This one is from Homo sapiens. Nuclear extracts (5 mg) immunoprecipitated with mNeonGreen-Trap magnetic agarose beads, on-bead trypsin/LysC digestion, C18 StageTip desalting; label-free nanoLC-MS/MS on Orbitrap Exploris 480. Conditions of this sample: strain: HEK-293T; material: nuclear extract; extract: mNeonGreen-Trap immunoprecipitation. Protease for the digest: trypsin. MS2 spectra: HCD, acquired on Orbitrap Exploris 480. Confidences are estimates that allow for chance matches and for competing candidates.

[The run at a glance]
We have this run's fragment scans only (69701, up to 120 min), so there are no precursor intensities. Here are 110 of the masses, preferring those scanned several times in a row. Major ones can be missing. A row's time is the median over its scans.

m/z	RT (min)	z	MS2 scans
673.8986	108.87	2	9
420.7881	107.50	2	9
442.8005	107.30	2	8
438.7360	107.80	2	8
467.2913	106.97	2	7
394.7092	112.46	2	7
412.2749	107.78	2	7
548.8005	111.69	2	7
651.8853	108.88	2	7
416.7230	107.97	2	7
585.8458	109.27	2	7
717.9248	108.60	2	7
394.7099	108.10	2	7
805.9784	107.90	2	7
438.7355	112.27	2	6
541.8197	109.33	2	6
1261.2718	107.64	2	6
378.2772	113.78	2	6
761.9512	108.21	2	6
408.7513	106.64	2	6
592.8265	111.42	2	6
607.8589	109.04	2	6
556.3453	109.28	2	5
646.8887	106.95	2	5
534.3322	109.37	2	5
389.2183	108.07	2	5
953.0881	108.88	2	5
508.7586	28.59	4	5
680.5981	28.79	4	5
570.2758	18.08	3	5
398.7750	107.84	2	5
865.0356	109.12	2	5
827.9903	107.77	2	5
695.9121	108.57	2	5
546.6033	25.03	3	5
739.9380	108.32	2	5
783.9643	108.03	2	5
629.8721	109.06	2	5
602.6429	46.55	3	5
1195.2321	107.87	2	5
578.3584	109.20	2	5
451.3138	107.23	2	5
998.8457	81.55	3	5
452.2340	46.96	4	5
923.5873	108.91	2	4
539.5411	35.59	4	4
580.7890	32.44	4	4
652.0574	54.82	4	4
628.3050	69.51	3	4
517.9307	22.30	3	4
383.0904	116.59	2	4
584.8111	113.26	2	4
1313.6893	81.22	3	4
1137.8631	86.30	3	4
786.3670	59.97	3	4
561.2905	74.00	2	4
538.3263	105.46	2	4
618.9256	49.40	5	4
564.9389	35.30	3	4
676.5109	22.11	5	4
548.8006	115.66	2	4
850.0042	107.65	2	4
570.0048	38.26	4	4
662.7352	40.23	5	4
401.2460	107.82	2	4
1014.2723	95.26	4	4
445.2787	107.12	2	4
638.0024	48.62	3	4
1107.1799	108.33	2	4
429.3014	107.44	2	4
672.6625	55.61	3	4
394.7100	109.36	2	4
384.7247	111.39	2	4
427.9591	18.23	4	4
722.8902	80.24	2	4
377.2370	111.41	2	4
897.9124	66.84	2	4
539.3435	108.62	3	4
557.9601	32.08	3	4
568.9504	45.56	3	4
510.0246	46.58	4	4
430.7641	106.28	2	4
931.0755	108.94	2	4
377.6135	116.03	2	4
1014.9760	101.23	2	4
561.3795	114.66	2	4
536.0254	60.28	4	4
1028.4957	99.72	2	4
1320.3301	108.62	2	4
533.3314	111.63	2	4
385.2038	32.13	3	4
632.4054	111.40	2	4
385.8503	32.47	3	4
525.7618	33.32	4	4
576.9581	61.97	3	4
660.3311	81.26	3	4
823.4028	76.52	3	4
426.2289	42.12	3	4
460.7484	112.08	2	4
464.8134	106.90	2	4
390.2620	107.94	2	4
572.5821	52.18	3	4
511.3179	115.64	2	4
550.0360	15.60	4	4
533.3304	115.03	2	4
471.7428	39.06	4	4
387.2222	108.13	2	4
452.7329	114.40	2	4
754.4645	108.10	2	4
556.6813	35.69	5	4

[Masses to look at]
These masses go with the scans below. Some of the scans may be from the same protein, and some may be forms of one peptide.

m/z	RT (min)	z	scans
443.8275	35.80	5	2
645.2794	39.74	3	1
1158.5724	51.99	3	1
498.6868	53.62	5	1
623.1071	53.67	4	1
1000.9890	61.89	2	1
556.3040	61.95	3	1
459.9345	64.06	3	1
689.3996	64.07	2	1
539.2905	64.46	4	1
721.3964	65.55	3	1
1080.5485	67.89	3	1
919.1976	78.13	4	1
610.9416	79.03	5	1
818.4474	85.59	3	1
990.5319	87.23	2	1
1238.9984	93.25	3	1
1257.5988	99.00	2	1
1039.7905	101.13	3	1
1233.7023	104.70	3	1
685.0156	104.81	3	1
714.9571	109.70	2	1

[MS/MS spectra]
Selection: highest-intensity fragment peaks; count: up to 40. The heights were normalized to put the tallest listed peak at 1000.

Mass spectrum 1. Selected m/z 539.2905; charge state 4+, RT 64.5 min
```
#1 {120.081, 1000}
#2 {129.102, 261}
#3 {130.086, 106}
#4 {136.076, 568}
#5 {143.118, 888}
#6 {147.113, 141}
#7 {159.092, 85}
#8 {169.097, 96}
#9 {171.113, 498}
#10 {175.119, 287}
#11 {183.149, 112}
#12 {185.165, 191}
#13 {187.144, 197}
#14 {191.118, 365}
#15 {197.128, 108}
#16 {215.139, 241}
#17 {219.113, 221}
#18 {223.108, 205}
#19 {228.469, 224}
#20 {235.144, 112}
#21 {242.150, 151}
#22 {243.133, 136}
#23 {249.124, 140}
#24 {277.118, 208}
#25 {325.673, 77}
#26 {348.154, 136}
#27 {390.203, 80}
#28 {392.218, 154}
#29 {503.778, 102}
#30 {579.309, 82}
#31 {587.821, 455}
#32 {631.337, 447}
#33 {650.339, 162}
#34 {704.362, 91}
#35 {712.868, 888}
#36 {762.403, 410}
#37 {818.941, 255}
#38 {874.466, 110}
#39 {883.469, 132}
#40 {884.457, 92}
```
Peptide call: GLAFELVYSPAIKDSTMRR
Reliability: 99%
Protein: Ribonuclease P protein subunit p30 (RPP30, P78346)
Ion assignments: 120.08 (F immonium) | 136.08 (Y immonium) | 143.12 (a2) | 169.10 (internal PA) | 171.11 (b2) | 175.12 (y1) | 191.12 (internal AF-CO) | 215.14 (internal EL-CO) | 219.11 (internal AF) | 242.15 (b3) | 243.13 (internal EL) | 249.12 (internal FE-CO) | 277.12 (internal FE) | 325.67 (y5++) | 348.15 (internal AFE) | 390.20 (internal FEL) | 392.22 (y10+++) | 503.78 (y8++) | 579.31 (y10-NH3++) | 587.82 (y10++) | 631.34 (b6) | 650.34 (y5) | 704.36 (y12-NH3++) | 712.87 (y12++) | 762.40 (y13++) | 818.94 (y14++) | 874.47 (y15-H2O++) | 883.47 (y15++)

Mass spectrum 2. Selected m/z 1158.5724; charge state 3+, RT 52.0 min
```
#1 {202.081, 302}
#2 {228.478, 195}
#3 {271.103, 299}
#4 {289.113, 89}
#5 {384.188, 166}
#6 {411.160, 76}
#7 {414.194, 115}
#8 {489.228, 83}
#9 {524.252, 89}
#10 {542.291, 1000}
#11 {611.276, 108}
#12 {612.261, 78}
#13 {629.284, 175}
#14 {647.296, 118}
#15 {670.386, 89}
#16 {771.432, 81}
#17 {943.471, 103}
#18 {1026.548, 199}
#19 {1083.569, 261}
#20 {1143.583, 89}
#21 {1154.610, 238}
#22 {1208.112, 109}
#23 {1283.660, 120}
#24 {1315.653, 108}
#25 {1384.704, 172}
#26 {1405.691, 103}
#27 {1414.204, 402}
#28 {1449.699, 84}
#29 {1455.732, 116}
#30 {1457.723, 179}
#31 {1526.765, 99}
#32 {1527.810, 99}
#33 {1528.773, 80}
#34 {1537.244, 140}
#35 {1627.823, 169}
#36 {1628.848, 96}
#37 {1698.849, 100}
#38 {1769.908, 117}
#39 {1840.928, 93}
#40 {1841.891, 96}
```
Peptide call: NSSLSASPTSQQSSASLAAATAATEAGPSATKPPNSK
Reliability: 99%
Protein: Zinc finger protein castor homolog 1 (CASZ1, Q86V15)
Ion assignments: 202.08 (b2) | 271.10 (b3-H2O) | 289.11 (b3) | 384.19 (b4-H2O) | 414.19 (internal PTSQ) | 489.23 (b5) | 542.29 (y5) | 629.28 (b7-H2O) | 647.30 (b7) | 670.39 (y6) | 771.43 (y7) | 1026.55 (y10) | 1083.57 (y11) | 1143.58 (y25++) | 1154.61 (y12) | 1283.66 (y13) | 1384.70 (y14) | 1405.69 (y30-NH3++) | 1414.20 (y30++) | 1455.73 (y15) | 1457.72 (y31++) | 1526.77 (y16) | 1627.82 (y17) | 1698.85 (y18) | 1769.91 (y19) | 1840.93 (y20)

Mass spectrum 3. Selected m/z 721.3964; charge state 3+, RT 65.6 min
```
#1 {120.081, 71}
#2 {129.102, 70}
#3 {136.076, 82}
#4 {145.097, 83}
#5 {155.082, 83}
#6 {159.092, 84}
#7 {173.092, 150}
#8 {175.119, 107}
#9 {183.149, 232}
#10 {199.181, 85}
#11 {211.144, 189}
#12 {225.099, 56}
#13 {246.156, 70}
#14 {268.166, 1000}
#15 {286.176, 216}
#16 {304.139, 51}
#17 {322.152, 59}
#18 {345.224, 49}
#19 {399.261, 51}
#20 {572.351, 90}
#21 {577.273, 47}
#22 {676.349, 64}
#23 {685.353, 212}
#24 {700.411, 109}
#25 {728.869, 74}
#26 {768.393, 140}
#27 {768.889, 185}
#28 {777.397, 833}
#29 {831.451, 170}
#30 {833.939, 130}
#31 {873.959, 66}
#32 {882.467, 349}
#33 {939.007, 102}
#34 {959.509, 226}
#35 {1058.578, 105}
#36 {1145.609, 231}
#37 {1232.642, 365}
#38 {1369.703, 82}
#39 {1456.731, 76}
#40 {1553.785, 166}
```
Peptide call: ATILPLPSHSSVQMQNLVAR
Reliability: 99%
Protein: Zinc finger protein castor homolog 1 (CASZ1, Q86V15)
Ion assignments: 145.10 (a2) | 155.08 (b2-H2O) | 173.09 (b2) | 175.12 (y1) | 183.15 (internal LP-CO) | 211.14 (internal LP) | 225.10 (internal SH) | 246.16 (y2) | 268.17 (b3-H2O) | 286.18 (b3) | 304.14 (internal PSH-H2O) | 322.15 (internal PSH) | 345.22 (y3) | 399.26 (b4) | 572.35 (y5) | 676.35 (y12-H2O++) | 685.35 (y12++) | 700.41 (y6) | 728.87 (y13++) | 768.39 (y14-H2O++) | 768.89 (y14-NH3++) | 777.40 (y14++) | 831.45 (y7) | 833.94 (y15++) | 873.96 (y16-NH3++) | 882.47 (y16++) | 939.01 (y17++) | 959.51 (y8) | 1058.58 (y9) | 1145.61 (y10) | 1232.64 (y11) | 1369.70 (y12) | 1456.73 (y13) | 1553.79 (y14)

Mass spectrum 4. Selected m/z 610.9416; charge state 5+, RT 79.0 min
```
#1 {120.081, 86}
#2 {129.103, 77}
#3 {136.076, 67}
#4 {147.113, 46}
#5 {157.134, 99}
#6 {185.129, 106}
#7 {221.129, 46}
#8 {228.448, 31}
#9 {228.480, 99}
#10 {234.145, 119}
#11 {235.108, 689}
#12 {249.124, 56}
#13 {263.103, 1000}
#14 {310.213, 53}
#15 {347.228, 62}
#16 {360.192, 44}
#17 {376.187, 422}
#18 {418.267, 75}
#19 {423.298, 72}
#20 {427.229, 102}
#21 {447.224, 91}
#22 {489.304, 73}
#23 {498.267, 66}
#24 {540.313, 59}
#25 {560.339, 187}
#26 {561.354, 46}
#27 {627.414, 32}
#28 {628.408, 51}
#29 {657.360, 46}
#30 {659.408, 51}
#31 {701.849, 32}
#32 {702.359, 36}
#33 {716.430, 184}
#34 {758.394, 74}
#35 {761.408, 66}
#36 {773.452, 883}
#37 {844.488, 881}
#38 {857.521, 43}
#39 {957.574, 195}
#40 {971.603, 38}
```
Peptide call: ALRGLVETAAHLGYSVVAINHIVDFKEK
Reliability: 60%
Could also be: anything else 40%
Protein: Ribonuclease P protein subunit p30 (RPP30, P78346), if the peptide is right
Ion assignments: 120.08 (F immonium) | 129.10 (y1-H2O) | 136.08 (Y immonium) | 147.11 (y1) | 157.13 (a2) | 185.13 (b2) | 657.36 (y11++) | 761.41 (b15-H2O++)
Apparently also in the isolation window: DFLAGGVAAAISK [z=2] - 234.15 (y2) | 263.10 (b2) | 347.23 (y3) | 376.19 (b3) | 418.27 (y4) | 447.22 (b4) | 489.30 (y5) | 560.34 (y6) | 659.41 (y7) | 716.43 (y8) | 773.45 (y9) | 844.49 (y10) | 957.57 (y11)

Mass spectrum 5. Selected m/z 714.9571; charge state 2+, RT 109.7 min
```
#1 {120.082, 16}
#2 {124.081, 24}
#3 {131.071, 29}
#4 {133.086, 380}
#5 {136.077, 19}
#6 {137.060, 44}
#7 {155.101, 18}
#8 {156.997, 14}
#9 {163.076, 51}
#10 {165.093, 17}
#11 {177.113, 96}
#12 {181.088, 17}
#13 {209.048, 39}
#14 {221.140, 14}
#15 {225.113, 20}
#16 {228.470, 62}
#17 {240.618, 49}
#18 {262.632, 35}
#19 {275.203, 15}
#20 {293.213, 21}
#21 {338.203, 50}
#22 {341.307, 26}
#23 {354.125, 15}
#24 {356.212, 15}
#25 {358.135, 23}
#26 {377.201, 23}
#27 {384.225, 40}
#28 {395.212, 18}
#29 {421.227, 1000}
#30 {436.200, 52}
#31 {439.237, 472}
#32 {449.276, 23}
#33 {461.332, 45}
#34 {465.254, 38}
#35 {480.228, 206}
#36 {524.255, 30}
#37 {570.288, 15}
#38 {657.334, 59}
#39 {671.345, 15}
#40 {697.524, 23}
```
Peptide call: unidentified

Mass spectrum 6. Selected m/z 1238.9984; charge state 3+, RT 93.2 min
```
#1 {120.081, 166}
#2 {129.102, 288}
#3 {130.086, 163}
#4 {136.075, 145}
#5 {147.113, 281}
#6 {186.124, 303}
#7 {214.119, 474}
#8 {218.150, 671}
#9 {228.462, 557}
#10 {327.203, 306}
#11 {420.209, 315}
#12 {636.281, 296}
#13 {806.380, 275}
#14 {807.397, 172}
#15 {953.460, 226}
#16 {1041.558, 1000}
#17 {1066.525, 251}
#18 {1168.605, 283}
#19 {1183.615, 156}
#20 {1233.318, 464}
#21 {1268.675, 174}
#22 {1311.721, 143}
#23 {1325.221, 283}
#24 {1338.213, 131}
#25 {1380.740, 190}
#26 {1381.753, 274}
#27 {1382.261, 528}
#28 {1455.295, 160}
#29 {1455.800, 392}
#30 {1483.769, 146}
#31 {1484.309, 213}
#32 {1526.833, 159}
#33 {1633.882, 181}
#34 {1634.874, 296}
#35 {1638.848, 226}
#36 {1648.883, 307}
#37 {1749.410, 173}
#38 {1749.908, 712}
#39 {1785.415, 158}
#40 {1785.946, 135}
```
Peptide call: NVIISSAAERPLEIRGPYDVANLGLLFGLSESDAK
Reliability: 90%
Protein: Ribonuclease P protein subunit p30 (RPP30, P78346)
Ion assignments: 120.08 (F immonium) | 129.10 (y1-H2O) | 130.09 (y1-NH3) | 136.08 (Y immonium) | 147.11 (y1) | 186.12 (a2) | 214.12 (b2) | 218.15 (y2) | 327.20 (b3) | 420.21 (y4) | 636.28 (y6) | 806.38 (y8) | 953.46 (y9) | 1041.56 (b10) | 1066.53 (y10) | 1183.62 (b22++) | 1233.32 (parent-NH3+++) | 1268.68 (b24++) | 1325.22 (b25++) | 1380.74 (b13) | 1381.75 (b26++) | 1382.26 (b26++ isotope) | 1455.30 (b27++) | 1455.80 (b27++ isotope) | 1633.88 (y16) | 1634.87 (y16 isotope) | 1749.41 (b33++)

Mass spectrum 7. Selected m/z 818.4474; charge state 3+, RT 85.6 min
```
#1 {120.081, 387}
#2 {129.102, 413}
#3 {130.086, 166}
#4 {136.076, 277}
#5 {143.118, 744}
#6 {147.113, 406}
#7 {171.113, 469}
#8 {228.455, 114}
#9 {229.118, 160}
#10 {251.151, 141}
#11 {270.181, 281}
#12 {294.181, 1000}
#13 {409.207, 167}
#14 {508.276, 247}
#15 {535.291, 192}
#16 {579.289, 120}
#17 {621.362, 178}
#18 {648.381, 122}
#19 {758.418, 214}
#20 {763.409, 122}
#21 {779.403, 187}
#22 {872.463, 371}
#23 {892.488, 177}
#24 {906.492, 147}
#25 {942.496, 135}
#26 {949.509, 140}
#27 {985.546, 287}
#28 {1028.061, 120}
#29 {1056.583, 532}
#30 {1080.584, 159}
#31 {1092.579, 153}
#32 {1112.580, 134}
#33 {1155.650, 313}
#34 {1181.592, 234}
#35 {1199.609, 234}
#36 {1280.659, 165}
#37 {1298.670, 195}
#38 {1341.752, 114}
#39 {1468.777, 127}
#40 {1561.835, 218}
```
Peptide call: GLVETAAHLGYSVVAINHIVDFK
Reliability: 99%
Protein: Ribonuclease P protein subunit p30 (RPP30, P78346)
Ion assignments: 120.08 (F immonium) | 129.10 (y1-H2O) | 130.09 (y1-NH3) | 136.08 (Y immonium) | 143.12 (a2) | 147.11 (y1) | 171.11 (b2) | 229.12 (internal VE) | 251.15 (internal HL) | 270.18 (b3) | 294.18 (y2) | 409.21 (y3) | 508.28 (y4) | 621.36 (y5) | 758.42 (y6) | 779.40 (b8) | 872.46 (y7) | 892.49 (b9) | 906.49 (y16++) | 949.51 (b10) | 985.55 (y8) | 1028.06 (y19++) | 1056.58 (y9) | 1080.58 (b21++) | 1092.58 (y20++) | 1112.58 (b11) | 1155.65 (y10) | 1181.59 (b12-H2O) | 1199.61 (b12) | 1280.66 (b13-H2O) | 1298.67 (b13) | 1341.75 (y12) | 1468.78 (b15) | 1561.84 (y14)

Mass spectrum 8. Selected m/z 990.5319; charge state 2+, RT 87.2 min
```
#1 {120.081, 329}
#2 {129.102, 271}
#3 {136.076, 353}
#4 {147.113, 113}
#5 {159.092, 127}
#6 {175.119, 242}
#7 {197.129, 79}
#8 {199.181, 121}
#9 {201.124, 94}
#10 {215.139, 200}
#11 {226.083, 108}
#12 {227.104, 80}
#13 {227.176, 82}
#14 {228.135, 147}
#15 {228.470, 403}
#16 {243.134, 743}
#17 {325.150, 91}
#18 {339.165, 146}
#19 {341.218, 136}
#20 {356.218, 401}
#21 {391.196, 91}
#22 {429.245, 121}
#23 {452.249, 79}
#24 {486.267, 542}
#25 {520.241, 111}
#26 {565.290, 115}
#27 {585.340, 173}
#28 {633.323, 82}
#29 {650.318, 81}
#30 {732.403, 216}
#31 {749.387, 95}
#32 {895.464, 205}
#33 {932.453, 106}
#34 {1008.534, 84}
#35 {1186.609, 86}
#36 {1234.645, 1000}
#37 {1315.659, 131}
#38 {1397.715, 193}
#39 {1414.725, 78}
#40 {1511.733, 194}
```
Peptide call: LEIINYPEIYFVGPNAK
Reliability: 99%
Protein: Dual specificity tyrosine-phosphorylation-regulated kinase 3 (DYRK3, O43781)
Ion assignments: 120.08 (F immonium) | 129.10 (y1-H2O) | 136.08 (Y immonium) | 147.11 (y1) | 199.18 (internal II-CO) | 201.12 (y2-NH3) | 215.14 (a2) | 227.10 (internal PE) | 227.18 (internal II) | 228.14 (internal IN) | 243.13 (b2) | 341.22 (internal IIN) | 356.22 (b3) | 391.20 (internal INY) | 429.25 (y4) | 486.27 (y5) | 585.34 (y6) | 650.32 (internal PEIYF) | 732.40 (y7) | 749.39 (internal PEIYFV) | 895.46 (y8) | 1234.65 (y11) | 1397.72 (y12) | 1511.73 (y13)

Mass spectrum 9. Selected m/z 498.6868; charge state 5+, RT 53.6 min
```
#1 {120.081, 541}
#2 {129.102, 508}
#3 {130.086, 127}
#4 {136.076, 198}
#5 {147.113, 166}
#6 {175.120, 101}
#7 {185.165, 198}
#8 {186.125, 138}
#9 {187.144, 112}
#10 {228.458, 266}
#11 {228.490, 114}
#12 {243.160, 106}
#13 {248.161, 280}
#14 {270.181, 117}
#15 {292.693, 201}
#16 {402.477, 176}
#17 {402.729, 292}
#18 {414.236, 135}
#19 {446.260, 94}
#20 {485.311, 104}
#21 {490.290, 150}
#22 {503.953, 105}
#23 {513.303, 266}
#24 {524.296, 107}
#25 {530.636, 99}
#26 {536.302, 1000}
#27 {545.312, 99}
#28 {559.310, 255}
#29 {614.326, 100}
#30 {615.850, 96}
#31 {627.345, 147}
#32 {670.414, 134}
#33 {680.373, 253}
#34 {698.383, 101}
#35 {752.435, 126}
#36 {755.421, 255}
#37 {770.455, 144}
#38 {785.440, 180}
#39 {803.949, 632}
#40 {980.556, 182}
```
Peptide call: VGKEVVGTLPGLRLPSSTAHLETK
Reliability: 90%
Protein: Zinc finger protein castor homolog 1 (CASZ1, Q86V15)
Ion assignments: 129.10 (a2) | 130.09 (y1-NH3) | 147.11 (y1) | 186.13 (internal GK) | 248.16 (y2) | 414.24 (b4) | 485.31 (a5) | 490.29 (y4) | 503.95 (y14+++) | 513.30 (b5) | 536.30 (y15+++) | 627.35 (y5) | 680.37 (y6-H2O) | 698.38 (y6) | 752.44 (b8-H2O) | 755.42 (y14++) | 803.95 (y15++) | 980.56 (y19-NH3++)

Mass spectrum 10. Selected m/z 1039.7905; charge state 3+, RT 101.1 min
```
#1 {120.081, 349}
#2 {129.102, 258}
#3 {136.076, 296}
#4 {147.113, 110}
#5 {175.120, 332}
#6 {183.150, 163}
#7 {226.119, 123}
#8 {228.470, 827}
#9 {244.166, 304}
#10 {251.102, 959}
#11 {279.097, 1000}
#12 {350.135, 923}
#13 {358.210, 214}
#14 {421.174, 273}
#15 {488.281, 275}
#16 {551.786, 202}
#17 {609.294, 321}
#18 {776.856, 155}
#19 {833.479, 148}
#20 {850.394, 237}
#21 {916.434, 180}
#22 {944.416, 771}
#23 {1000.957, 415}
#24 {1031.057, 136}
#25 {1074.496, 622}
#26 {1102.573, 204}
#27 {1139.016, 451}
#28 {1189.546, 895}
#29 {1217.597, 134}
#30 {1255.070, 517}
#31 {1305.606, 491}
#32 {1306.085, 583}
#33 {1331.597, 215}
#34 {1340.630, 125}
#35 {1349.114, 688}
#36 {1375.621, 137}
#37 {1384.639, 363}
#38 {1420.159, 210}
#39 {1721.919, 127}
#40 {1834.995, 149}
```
Peptide call: DYAASTMTEFLGMFGYDDQNTRDELAR
Reliability: 99%
Protein: Zinc finger protein castor homolog 1 (CASZ1, Q86V15)
Ion assignments: 120.08 (F immonium) | 136.08 (Y immonium) | 175.12 (y1) | 251.10 (a2) | 279.10 (b2) | 350.14 (b3) | 421.17 (b4) | 488.28 (y4) | 551.79 (y9++) | 609.29 (y10++) | 776.86 (y13++) | 850.39 (y14++) | 944.42 (y16++) | 1000.96 (y17++) | 1074.50 (y18++) | 1102.57 (y9) | 1139.02 (y19++) | 1189.55 (y20++) | 1217.60 (y10) | 1255.07 (y21++) | 1305.61 (y22++) | 1349.11 (y23++) | 1375.62 (y24-H2O++) | 1384.64 (y24++) | 1420.16 (y25++)

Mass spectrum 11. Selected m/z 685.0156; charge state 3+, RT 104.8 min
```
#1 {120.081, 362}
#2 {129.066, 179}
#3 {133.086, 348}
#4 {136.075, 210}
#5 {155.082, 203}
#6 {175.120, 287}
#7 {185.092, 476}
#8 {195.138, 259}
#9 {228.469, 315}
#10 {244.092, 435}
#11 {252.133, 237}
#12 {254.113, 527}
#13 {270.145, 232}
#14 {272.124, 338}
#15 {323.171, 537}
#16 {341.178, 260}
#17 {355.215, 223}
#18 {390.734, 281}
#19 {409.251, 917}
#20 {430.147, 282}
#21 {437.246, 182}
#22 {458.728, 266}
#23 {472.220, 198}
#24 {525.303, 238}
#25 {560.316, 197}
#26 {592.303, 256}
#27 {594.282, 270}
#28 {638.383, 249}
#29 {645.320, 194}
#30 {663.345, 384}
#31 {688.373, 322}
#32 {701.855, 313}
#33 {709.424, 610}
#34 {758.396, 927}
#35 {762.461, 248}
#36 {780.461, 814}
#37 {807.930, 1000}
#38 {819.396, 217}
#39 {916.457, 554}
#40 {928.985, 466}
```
Peptide call: TPALAALAALGAPGPAPTAASS(+79.97)P
Reliability: 85%
Could also be: anything else 15%
Protein: Zinc finger protein castor homolog 1 (CASZ1, Q86V15)
Ion assignments: 185.09 (y2-H3PO4) | 252.13 (b3-H2O) | 270.15 (b3) | 272.12 (y3-H3PO4) | 323.17 (internal APGP) | 525.30 (b6) | 638.38 (b7) | 709.42 (b8) | 780.46 (b9)

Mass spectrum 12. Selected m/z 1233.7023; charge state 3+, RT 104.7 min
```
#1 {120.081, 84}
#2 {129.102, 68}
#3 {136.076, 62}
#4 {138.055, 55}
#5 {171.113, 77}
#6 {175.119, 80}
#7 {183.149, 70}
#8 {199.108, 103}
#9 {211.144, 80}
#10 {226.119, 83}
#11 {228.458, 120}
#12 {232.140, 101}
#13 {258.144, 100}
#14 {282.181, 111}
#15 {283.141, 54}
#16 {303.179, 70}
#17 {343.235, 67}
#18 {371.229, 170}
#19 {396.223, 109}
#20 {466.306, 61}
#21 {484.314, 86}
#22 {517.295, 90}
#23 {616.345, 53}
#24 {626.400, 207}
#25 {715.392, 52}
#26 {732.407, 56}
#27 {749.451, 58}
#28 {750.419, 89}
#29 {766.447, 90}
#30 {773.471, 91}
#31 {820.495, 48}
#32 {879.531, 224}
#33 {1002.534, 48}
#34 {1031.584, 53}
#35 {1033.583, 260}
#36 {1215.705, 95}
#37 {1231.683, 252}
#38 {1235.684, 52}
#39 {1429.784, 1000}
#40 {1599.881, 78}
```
Peptide call: ISGLLPQGLPGSIPLALALSNSGLPTPTPYFPILAGR
Reliability: 90%
Protein: Zinc finger protein castor homolog 1 (CASZ1, Q86V15)
Ion assignments: 120.08 (F immonium) | 136.08 (Y immonium) | 171.11 (internal GL) | 175.12 (y1) | 183.15 (internal LP-CO) | 199.11 (internal PT) | 211.14 (internal LP) | 226.12 (internal PQ) | 232.14 (y2) | 258.14 (b3) | 282.18 (internal PLA) | 283.14 (internal PQG) | 303.18 (y3) | 343.24 (a4) | 371.23 (b4) | 396.22 (internal LPQG) | 466.31 (b5-H2O) | 484.31 (b5) | 517.30 (y9++) | 616.35 (y11++) | 626.40 (y6) | 715.39 (y13++) | 766.45 (b8) | 773.47 (y7) | 879.53 (b9) | 1215.71 (b13-H2O) | 1231.68 (y11) | 1429.78 (y13) | 1599.88 (y15)

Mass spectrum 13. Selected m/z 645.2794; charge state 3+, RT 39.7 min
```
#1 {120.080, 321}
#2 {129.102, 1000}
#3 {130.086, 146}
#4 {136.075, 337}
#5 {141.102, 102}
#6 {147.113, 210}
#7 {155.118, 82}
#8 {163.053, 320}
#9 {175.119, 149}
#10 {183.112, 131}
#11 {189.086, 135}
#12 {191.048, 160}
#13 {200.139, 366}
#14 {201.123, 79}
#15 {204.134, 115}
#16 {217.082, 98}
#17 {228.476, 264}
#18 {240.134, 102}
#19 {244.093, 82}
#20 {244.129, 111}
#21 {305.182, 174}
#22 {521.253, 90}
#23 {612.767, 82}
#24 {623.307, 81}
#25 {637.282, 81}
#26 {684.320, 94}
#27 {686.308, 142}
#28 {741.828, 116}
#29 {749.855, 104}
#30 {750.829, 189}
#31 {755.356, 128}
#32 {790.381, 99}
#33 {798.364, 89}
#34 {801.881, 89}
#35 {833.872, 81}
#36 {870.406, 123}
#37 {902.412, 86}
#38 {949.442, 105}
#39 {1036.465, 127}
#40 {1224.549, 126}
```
Peptide call: SCSGVEFSTSGHAYTDTGK
Reliability: 99%
Protein: Non-selective voltage-gated ion channel VDAC3 (VDAC3, Q9Y277)
Ion assignments: 120.08 (F immonium) | 129.10 (y1-H2O) | 130.09 (y1-NH3) | 136.08 (Y immonium) | 147.11 (y1) | 163.05 (a2) | 189.09 (internal ST) | 191.05 (b2) | 204.13 (y2) | 217.08 (internal TD) | 244.13 (internal SGV) | 305.18 (y3) | 521.25 (y5) | 684.32 (y6) | 686.31 (y13++) | 741.83 (y14-H2O++) | 750.83 (y14++) | 755.36 (y7) | 949.44 (y9) | 1036.47 (y10) | 1224.55 (y12)

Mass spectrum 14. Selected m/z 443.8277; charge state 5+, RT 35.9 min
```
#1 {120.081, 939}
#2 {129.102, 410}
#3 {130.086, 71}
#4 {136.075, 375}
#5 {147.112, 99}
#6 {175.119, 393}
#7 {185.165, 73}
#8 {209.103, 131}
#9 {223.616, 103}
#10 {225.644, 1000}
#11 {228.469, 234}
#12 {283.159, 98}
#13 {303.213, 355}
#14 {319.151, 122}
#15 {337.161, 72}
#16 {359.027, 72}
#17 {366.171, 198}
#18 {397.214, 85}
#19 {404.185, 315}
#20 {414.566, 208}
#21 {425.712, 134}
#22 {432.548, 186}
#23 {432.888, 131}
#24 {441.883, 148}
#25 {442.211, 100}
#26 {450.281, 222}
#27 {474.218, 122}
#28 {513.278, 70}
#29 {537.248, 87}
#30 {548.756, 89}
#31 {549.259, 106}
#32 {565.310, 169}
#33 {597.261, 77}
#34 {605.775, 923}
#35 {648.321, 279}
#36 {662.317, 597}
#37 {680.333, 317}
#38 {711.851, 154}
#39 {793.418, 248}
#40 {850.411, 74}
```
Peptide call: HAQHHDRVDNLVLDDFKR
Reliability: 99%
Protein: Zinc finger protein castor homolog 1 (CASZ1, Q86V15)
Ion assignments: 120.08 (F immonium) | 175.12 (y1) | 209.10 (b2) | 225.64 (y3++) | 283.16 (y4++) | 303.21 (y2) | 319.15 (b3-H2O) | 337.16 (b3) | 366.17 (b9+++) | 397.21 (y6++) | 404.19 (b10+++) | 441.88 (b11+++) | 450.28 (y3) | 474.22 (b4) | 548.76 (b9++) | 549.26 (b9++ isotope) | 565.31 (y4) | 597.26 (b10-NH3++) | 605.78 (b10++) | 662.32 (b11++) | 680.33 (y5) | 711.85 (b12++) | 793.42 (y6)

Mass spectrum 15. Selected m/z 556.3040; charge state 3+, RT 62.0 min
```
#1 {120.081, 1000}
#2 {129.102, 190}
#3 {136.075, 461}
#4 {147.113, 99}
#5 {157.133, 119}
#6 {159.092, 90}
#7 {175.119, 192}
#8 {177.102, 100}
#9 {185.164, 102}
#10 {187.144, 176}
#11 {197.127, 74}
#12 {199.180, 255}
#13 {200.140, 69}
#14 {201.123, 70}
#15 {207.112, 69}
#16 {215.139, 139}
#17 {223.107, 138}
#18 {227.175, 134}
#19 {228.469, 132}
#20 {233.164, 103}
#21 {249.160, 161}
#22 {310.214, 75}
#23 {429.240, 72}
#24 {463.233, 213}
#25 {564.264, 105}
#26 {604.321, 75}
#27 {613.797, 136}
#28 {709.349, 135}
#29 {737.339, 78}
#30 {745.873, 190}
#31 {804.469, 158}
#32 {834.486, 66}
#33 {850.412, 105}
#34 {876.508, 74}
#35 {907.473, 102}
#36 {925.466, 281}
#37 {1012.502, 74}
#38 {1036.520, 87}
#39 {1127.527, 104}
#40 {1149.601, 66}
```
Peptide call: LTIIVSDPSHCNVLR
Reliability: 90%
Protein: Ribonuclease P protein subunit p30 (RPP30, P78346)
Ion assignments: 175.12 (y1) | 187.14 (a2) | 197.13 (b2-H2O) | 215.14 (b2) | 310.21 (b3-H2O) | 463.23 (y8++) | 564.26 (y10++) | 604.32 (y5) | 613.80 (y11++) | 925.47 (y8) | 1127.53 (y10)

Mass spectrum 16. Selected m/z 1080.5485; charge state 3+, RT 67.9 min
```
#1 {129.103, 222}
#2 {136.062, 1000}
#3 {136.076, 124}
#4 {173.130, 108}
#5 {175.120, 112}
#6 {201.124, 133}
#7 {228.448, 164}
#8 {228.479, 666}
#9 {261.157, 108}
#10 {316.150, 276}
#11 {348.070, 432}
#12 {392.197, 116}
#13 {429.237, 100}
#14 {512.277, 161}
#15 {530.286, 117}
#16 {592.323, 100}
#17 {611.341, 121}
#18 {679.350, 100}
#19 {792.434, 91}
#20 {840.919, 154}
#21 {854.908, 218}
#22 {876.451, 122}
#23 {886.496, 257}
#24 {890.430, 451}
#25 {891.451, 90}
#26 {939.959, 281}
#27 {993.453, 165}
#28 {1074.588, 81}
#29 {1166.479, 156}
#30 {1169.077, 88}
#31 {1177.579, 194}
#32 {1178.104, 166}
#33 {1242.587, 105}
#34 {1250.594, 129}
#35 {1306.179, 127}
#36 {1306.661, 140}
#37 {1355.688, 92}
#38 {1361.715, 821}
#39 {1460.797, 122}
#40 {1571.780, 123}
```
Peptide call: SLDLTVKEPSNESNGHAVPANSSLLSSLMNK
Reliability: 90%
Protein: Zinc finger protein castor homolog 1 (CASZ1, Q86V15)
Ion assignments: 129.10 (y1-H2O) | 173.13 (a2) | 201.12 (b2) | 261.16 (y2) | 316.15 (b3) | 392.20 (y3) | 429.24 (b4) | 512.28 (b5-H2O) | 530.29 (b5) | 592.32 (y5) | 611.34 (b6-H2O) | 679.35 (y6) | 792.43 (y7) | 854.91 (b16++) | 886.50 (b8) | 890.43 (b17++) | 939.96 (b18++) | 1169.08 (y23-NH3++) | 1177.58 (y23++) | 1355.69 (y26++) | 1361.72 (y13) | 1460.80 (y14) | 1571.78 (b15)

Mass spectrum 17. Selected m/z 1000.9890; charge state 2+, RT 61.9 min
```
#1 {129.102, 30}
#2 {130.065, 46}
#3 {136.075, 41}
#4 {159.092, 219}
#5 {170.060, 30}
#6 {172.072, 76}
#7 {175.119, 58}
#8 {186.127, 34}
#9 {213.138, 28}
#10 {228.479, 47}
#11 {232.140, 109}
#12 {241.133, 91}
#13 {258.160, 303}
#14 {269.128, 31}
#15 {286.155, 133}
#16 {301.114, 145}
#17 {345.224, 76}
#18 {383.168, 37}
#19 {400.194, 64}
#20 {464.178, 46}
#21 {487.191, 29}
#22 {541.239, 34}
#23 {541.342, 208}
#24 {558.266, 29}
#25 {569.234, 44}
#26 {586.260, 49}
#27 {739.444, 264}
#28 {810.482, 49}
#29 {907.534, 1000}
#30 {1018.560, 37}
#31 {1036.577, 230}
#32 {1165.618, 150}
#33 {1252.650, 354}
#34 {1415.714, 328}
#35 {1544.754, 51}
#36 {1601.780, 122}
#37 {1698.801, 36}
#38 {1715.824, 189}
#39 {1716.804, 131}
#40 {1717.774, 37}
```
Peptide call: WVNGEYSEEPAPTPVLGR
Reliability: 99%
Protein: Zinc finger protein castor homolog 1 (CASZ1, Q86V15)
Ion assignments: 136.08 (Y immonium) | 159.09 (W immonium) | 172.07 (internal NG) | 175.12 (y1) | 232.14 (y2) | 258.16 (a2) | 286.16 (b2) | 301.11 (internal NGE) | 345.22 (y3) | 383.17 (b3-NH3) | 400.19 (b3) | 464.18 (internal NGEY) | 541.34 (y5) | 558.27 (a5) | 569.23 (b5-NH3) | 586.26 (b5) | 739.44 (y7) | 810.48 (y8) | 907.53 (y9) | 1018.56 (y10-H2O) | 1036.58 (y10) | 1165.62 (y11) | 1252.65 (y12) | 1415.71 (y13) | 1544.75 (y14) | 1601.78 (y15) | 1698.80 (y16-NH3) | 1715.82 (y16)

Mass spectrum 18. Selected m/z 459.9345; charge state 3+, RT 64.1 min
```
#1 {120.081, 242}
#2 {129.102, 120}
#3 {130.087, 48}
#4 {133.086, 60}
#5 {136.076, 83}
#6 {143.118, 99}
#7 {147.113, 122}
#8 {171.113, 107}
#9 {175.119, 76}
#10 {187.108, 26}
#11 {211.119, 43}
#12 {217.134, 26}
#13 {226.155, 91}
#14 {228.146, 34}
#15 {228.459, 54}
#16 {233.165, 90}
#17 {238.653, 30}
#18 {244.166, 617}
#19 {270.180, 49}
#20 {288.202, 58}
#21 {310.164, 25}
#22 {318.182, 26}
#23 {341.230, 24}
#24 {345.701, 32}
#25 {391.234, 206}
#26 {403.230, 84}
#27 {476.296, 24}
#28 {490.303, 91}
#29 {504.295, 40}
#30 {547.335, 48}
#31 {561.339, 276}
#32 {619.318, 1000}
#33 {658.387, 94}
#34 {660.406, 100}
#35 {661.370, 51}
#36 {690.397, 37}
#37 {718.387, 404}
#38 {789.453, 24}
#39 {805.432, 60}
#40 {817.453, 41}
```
Peptide call: ARLYDVVAVFPK
Reliability: 99%
Protein: Ribonuclease P protein subunit p30 (RPP30, P78346)
Ion assignments: 120.08 (F immonium) | 129.10 (y1-H2O) | 130.09 (y1-NH3) | 136.08 (Y immonium) | 143.12 (internal VA-CO) | 147.11 (y1) | 171.11 (internal VA) | 211.12 (b2-NH3) | 226.16 (y2-H2O) | 228.15 (b2) | 244.17 (y2) | 270.18 (internal VVA) | 310.16 (b5++) | 318.18 (internal AVF) | 341.23 (b3) | 391.23 (y3) | 476.30 (a4) | 490.30 (y4) | 504.30 (b4) | 561.34 (y5) | 619.32 (b5) | 660.41 (y6) | 690.40 (a6) | 718.39 (b6) | 817.45 (b7)

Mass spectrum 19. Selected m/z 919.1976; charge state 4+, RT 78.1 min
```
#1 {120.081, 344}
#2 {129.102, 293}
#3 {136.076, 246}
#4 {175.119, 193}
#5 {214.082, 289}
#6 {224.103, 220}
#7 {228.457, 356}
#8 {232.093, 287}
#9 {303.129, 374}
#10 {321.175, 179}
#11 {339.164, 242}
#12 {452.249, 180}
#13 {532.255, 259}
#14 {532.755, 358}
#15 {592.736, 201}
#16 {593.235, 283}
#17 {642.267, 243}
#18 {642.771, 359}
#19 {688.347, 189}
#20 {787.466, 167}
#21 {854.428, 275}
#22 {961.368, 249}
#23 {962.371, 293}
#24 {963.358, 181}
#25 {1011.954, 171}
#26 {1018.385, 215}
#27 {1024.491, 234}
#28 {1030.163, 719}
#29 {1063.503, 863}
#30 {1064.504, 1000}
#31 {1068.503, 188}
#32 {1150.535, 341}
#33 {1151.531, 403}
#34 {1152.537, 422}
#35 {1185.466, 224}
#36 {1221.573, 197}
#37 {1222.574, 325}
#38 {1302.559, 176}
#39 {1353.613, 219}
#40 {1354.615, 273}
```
Peptide call: SSGALGLPPSLLGAKDTEHEESSNDDLVDFSALSSK
Reliability: 60%
Could also be: anything else 40%
Protein: Zinc finger protein castor homolog 1 (CASZ1, Q86V15), if the peptide is right
Ion assignments: 120.08 (F immonium) | 129.10 (y1-H2O) | 214.08 (b3-H2O) | 232.09 (b3) | 303.13 (b4) | 321.18 (y3) | 854.43 (y8) | 1030.16 (y29+++)

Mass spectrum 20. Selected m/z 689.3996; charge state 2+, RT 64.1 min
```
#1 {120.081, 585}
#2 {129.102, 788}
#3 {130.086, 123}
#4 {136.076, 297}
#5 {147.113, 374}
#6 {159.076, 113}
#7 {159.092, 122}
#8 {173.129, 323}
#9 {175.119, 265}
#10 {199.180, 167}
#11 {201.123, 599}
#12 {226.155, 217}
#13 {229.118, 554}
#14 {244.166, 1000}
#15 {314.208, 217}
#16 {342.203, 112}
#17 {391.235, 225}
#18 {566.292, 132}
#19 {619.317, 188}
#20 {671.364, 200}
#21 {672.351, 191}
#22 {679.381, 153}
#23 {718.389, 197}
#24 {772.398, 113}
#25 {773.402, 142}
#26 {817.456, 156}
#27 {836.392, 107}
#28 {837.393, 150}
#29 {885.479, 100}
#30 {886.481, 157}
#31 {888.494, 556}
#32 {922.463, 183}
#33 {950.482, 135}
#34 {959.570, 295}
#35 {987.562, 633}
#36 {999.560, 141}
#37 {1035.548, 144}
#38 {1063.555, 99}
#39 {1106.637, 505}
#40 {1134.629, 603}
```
The same neutral mass as scan 18, at another charge and at about the same time. The peaks in common include scan 18's b5, b6, b7, y1, y2 and y3.
Peptide call: ARLYDVVAVFPK
Reliability: 99%
Protein: Ribonuclease P protein subunit p30 (RPP30, P78346)
Ion assignments: 120.08 (F immonium) | 129.10 (y1-H2O) | 130.09 (y1-NH3) | 136.08 (Y immonium) | 147.11 (y1) | 226.16 (y2-H2O) | 244.17 (y2) | 391.24 (y3) | 619.32 (b5) | 718.39 (b6) | 817.46 (b7) | 888.49 (b8) | 959.57 (a9) | 987.56 (b9) | 1106.64 (a10) | 1134.63 (b10)

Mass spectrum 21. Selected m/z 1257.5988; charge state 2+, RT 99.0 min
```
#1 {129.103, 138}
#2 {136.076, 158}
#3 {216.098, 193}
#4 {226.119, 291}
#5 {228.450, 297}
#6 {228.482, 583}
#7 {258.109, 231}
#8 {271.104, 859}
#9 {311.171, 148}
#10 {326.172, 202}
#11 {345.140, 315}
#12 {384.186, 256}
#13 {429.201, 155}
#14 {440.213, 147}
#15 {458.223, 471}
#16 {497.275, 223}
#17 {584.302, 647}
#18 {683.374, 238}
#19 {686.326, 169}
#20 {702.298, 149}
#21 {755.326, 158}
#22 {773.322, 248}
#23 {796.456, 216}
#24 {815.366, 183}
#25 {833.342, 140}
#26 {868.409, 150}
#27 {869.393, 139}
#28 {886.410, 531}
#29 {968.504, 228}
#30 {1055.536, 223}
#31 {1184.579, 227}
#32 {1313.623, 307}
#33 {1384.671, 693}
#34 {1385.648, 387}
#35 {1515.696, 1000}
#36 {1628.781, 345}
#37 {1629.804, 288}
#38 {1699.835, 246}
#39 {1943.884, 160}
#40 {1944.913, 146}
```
Peptide call: LSQELDEAIMAEESGDIVSLIHD
Reliability: 99%
Protein: Isoform 2 of Protein PIMREG (PIMREG, Q9BSJ6-2)
Ion assignments: 216.10 (internal SQ) | 258.11 (internal QE) | 271.10 (y2) | 311.17 (b3-H2O) | 345.14 (internal SQE) | 384.19 (y3) | 429.20 (internal LDEA) | 440.21 (b4-H2O) | 458.22 (b4) | 497.28 (y4) | 584.30 (y5) | 683.37 (y6) | 686.33 (b6) | 796.46 (y7) | 815.37 (b7) | 868.41 (b8-H2O) | 869.39 (b8-NH3) | 886.41 (b8) | 968.50 (y9) | 1055.54 (y10) | 1184.58 (y11) | 1313.62 (y12) | 1384.67 (y13) | 1515.70 (y14) | 1628.78 (y15) | 1699.84 (y16) | 1943.88 (y18)

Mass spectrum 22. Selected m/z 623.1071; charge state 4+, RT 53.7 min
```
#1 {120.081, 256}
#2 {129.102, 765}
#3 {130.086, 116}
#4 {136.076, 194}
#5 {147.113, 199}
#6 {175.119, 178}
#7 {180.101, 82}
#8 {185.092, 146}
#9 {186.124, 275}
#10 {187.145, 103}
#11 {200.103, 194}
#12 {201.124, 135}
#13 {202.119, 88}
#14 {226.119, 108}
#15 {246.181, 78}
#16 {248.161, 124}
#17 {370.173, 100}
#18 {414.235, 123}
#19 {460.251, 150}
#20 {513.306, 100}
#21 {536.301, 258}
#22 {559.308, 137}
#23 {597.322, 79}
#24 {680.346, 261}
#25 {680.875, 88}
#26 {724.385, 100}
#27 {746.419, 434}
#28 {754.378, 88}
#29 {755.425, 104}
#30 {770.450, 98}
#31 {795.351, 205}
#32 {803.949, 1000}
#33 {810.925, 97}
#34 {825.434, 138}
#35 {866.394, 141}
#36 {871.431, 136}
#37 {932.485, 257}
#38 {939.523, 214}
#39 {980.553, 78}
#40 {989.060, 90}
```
The same neutral mass as scan 9, in a different charge state and at about the same time. The peaks in common include that scan's b4, b5, y1, y2, y14++, y15++ and y15+++.
Peptide call: VGKEVVGTLPGLRLPSSTAHLETK
Reliability: 90%
Protein: Zinc finger protein castor homolog 1 (CASZ1, Q86V15)
Ion assignments: 129.10 (a2) | 130.09 (y1-NH3) | 147.11 (y1) | 180.10 (y3-H2O++) | 185.09 (internal PS) | 186.12 (internal GK) | 248.16 (y2) | 414.24 (b4) | 513.31 (b5) | 536.30 (y15+++) | 746.42 (y14-H2O++) | 755.43 (y14++) | 803.95 (y15++) | 939.52 (y18++) | 980.55 (y19-NH3++) | 989.06 (y19++)

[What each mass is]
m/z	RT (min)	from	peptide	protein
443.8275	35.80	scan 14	HAQHHDRVDNLVLDDFKR	CASZ1
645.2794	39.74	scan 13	SCSGVEFSTSGHAYTDTGK	VDAC3
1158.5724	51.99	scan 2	NSSLSASPTSQQSSASLAAATAATEAGPSATKPPNSK	CASZ1
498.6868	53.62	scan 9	VGKEVVGTLPGLRLPSSTAHLETK	CASZ1
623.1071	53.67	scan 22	VGKEVVGTLPGLRLPSSTAHLETK	CASZ1
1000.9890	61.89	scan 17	WVNGEYSEEPAPTPVLGR	CASZ1
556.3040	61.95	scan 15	LTIIVSDPSHCNVLR	RPP30
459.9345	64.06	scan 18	ARLYDVVAVFPK	RPP30
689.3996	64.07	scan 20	ARLYDVVAVFPK	RPP30
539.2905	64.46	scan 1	GLAFELVYSPAIKDSTMRR	RPP30
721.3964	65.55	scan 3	ATILPLPSHSSVQMQNLVAR	CASZ1
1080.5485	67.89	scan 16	SLDLTVKEPSNESNGHAVPANSSLLSSLMNK	CASZ1
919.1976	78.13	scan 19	SSGALGLPPSLLGAKDTEHEESSNDDLVDFSALSSK (uncertain)	CASZ1, if the peptide is right
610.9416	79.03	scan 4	ALRGLVETAAHLGYSVVAINHIVDFKEK (uncertain)	RPP30, if the peptide is right
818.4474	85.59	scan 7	GLVETAAHLGYSVVAINHIVDFK	RPP30
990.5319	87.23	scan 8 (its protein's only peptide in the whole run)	LEIINYPEIYFVGPNAK	DYRK3 (rests on one peptide)
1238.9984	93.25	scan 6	NVIISSAAERPLEIRGPYDVANLGLLFGLSESDAK	RPP30
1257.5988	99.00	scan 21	LSQELDEAIMAEESGDIVSLIHD	PIMREG
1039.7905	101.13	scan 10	DYAASTMTEFLGMFGYDDQNTRDELAR	CASZ1
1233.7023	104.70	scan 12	ISGLLPQGLPGSIPLALALSNSGLPTPTPYFPILAGR	CASZ1
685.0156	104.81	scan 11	TPALAALAALGAPGPAPTAASS(+79.97)P	CASZ1
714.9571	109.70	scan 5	unknown	-

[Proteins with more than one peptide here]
- Scans 1, 6, 7, 15, 18 and 20: 5 peptides of Ribonuclease P protein subunit p30 (RPP30, P78346). These scans cover residues 20-42, 77-91, 97-108, 149-167 and 184-218 of its 268 residues. Scan 4 may belong here too.
- Scans 2, 3, 9, 10, 11, 12, 14, 16, 17 and 22: 9 peptides of Zinc finger protein castor homolog 1 (CASZ1, Q86V15). These scans cover residues 91-108, 176-202, 265-308, 735-808, 930-960, 1477-1494 and 1737-1759 of its 1759 residues. Scan 19 may belong here too.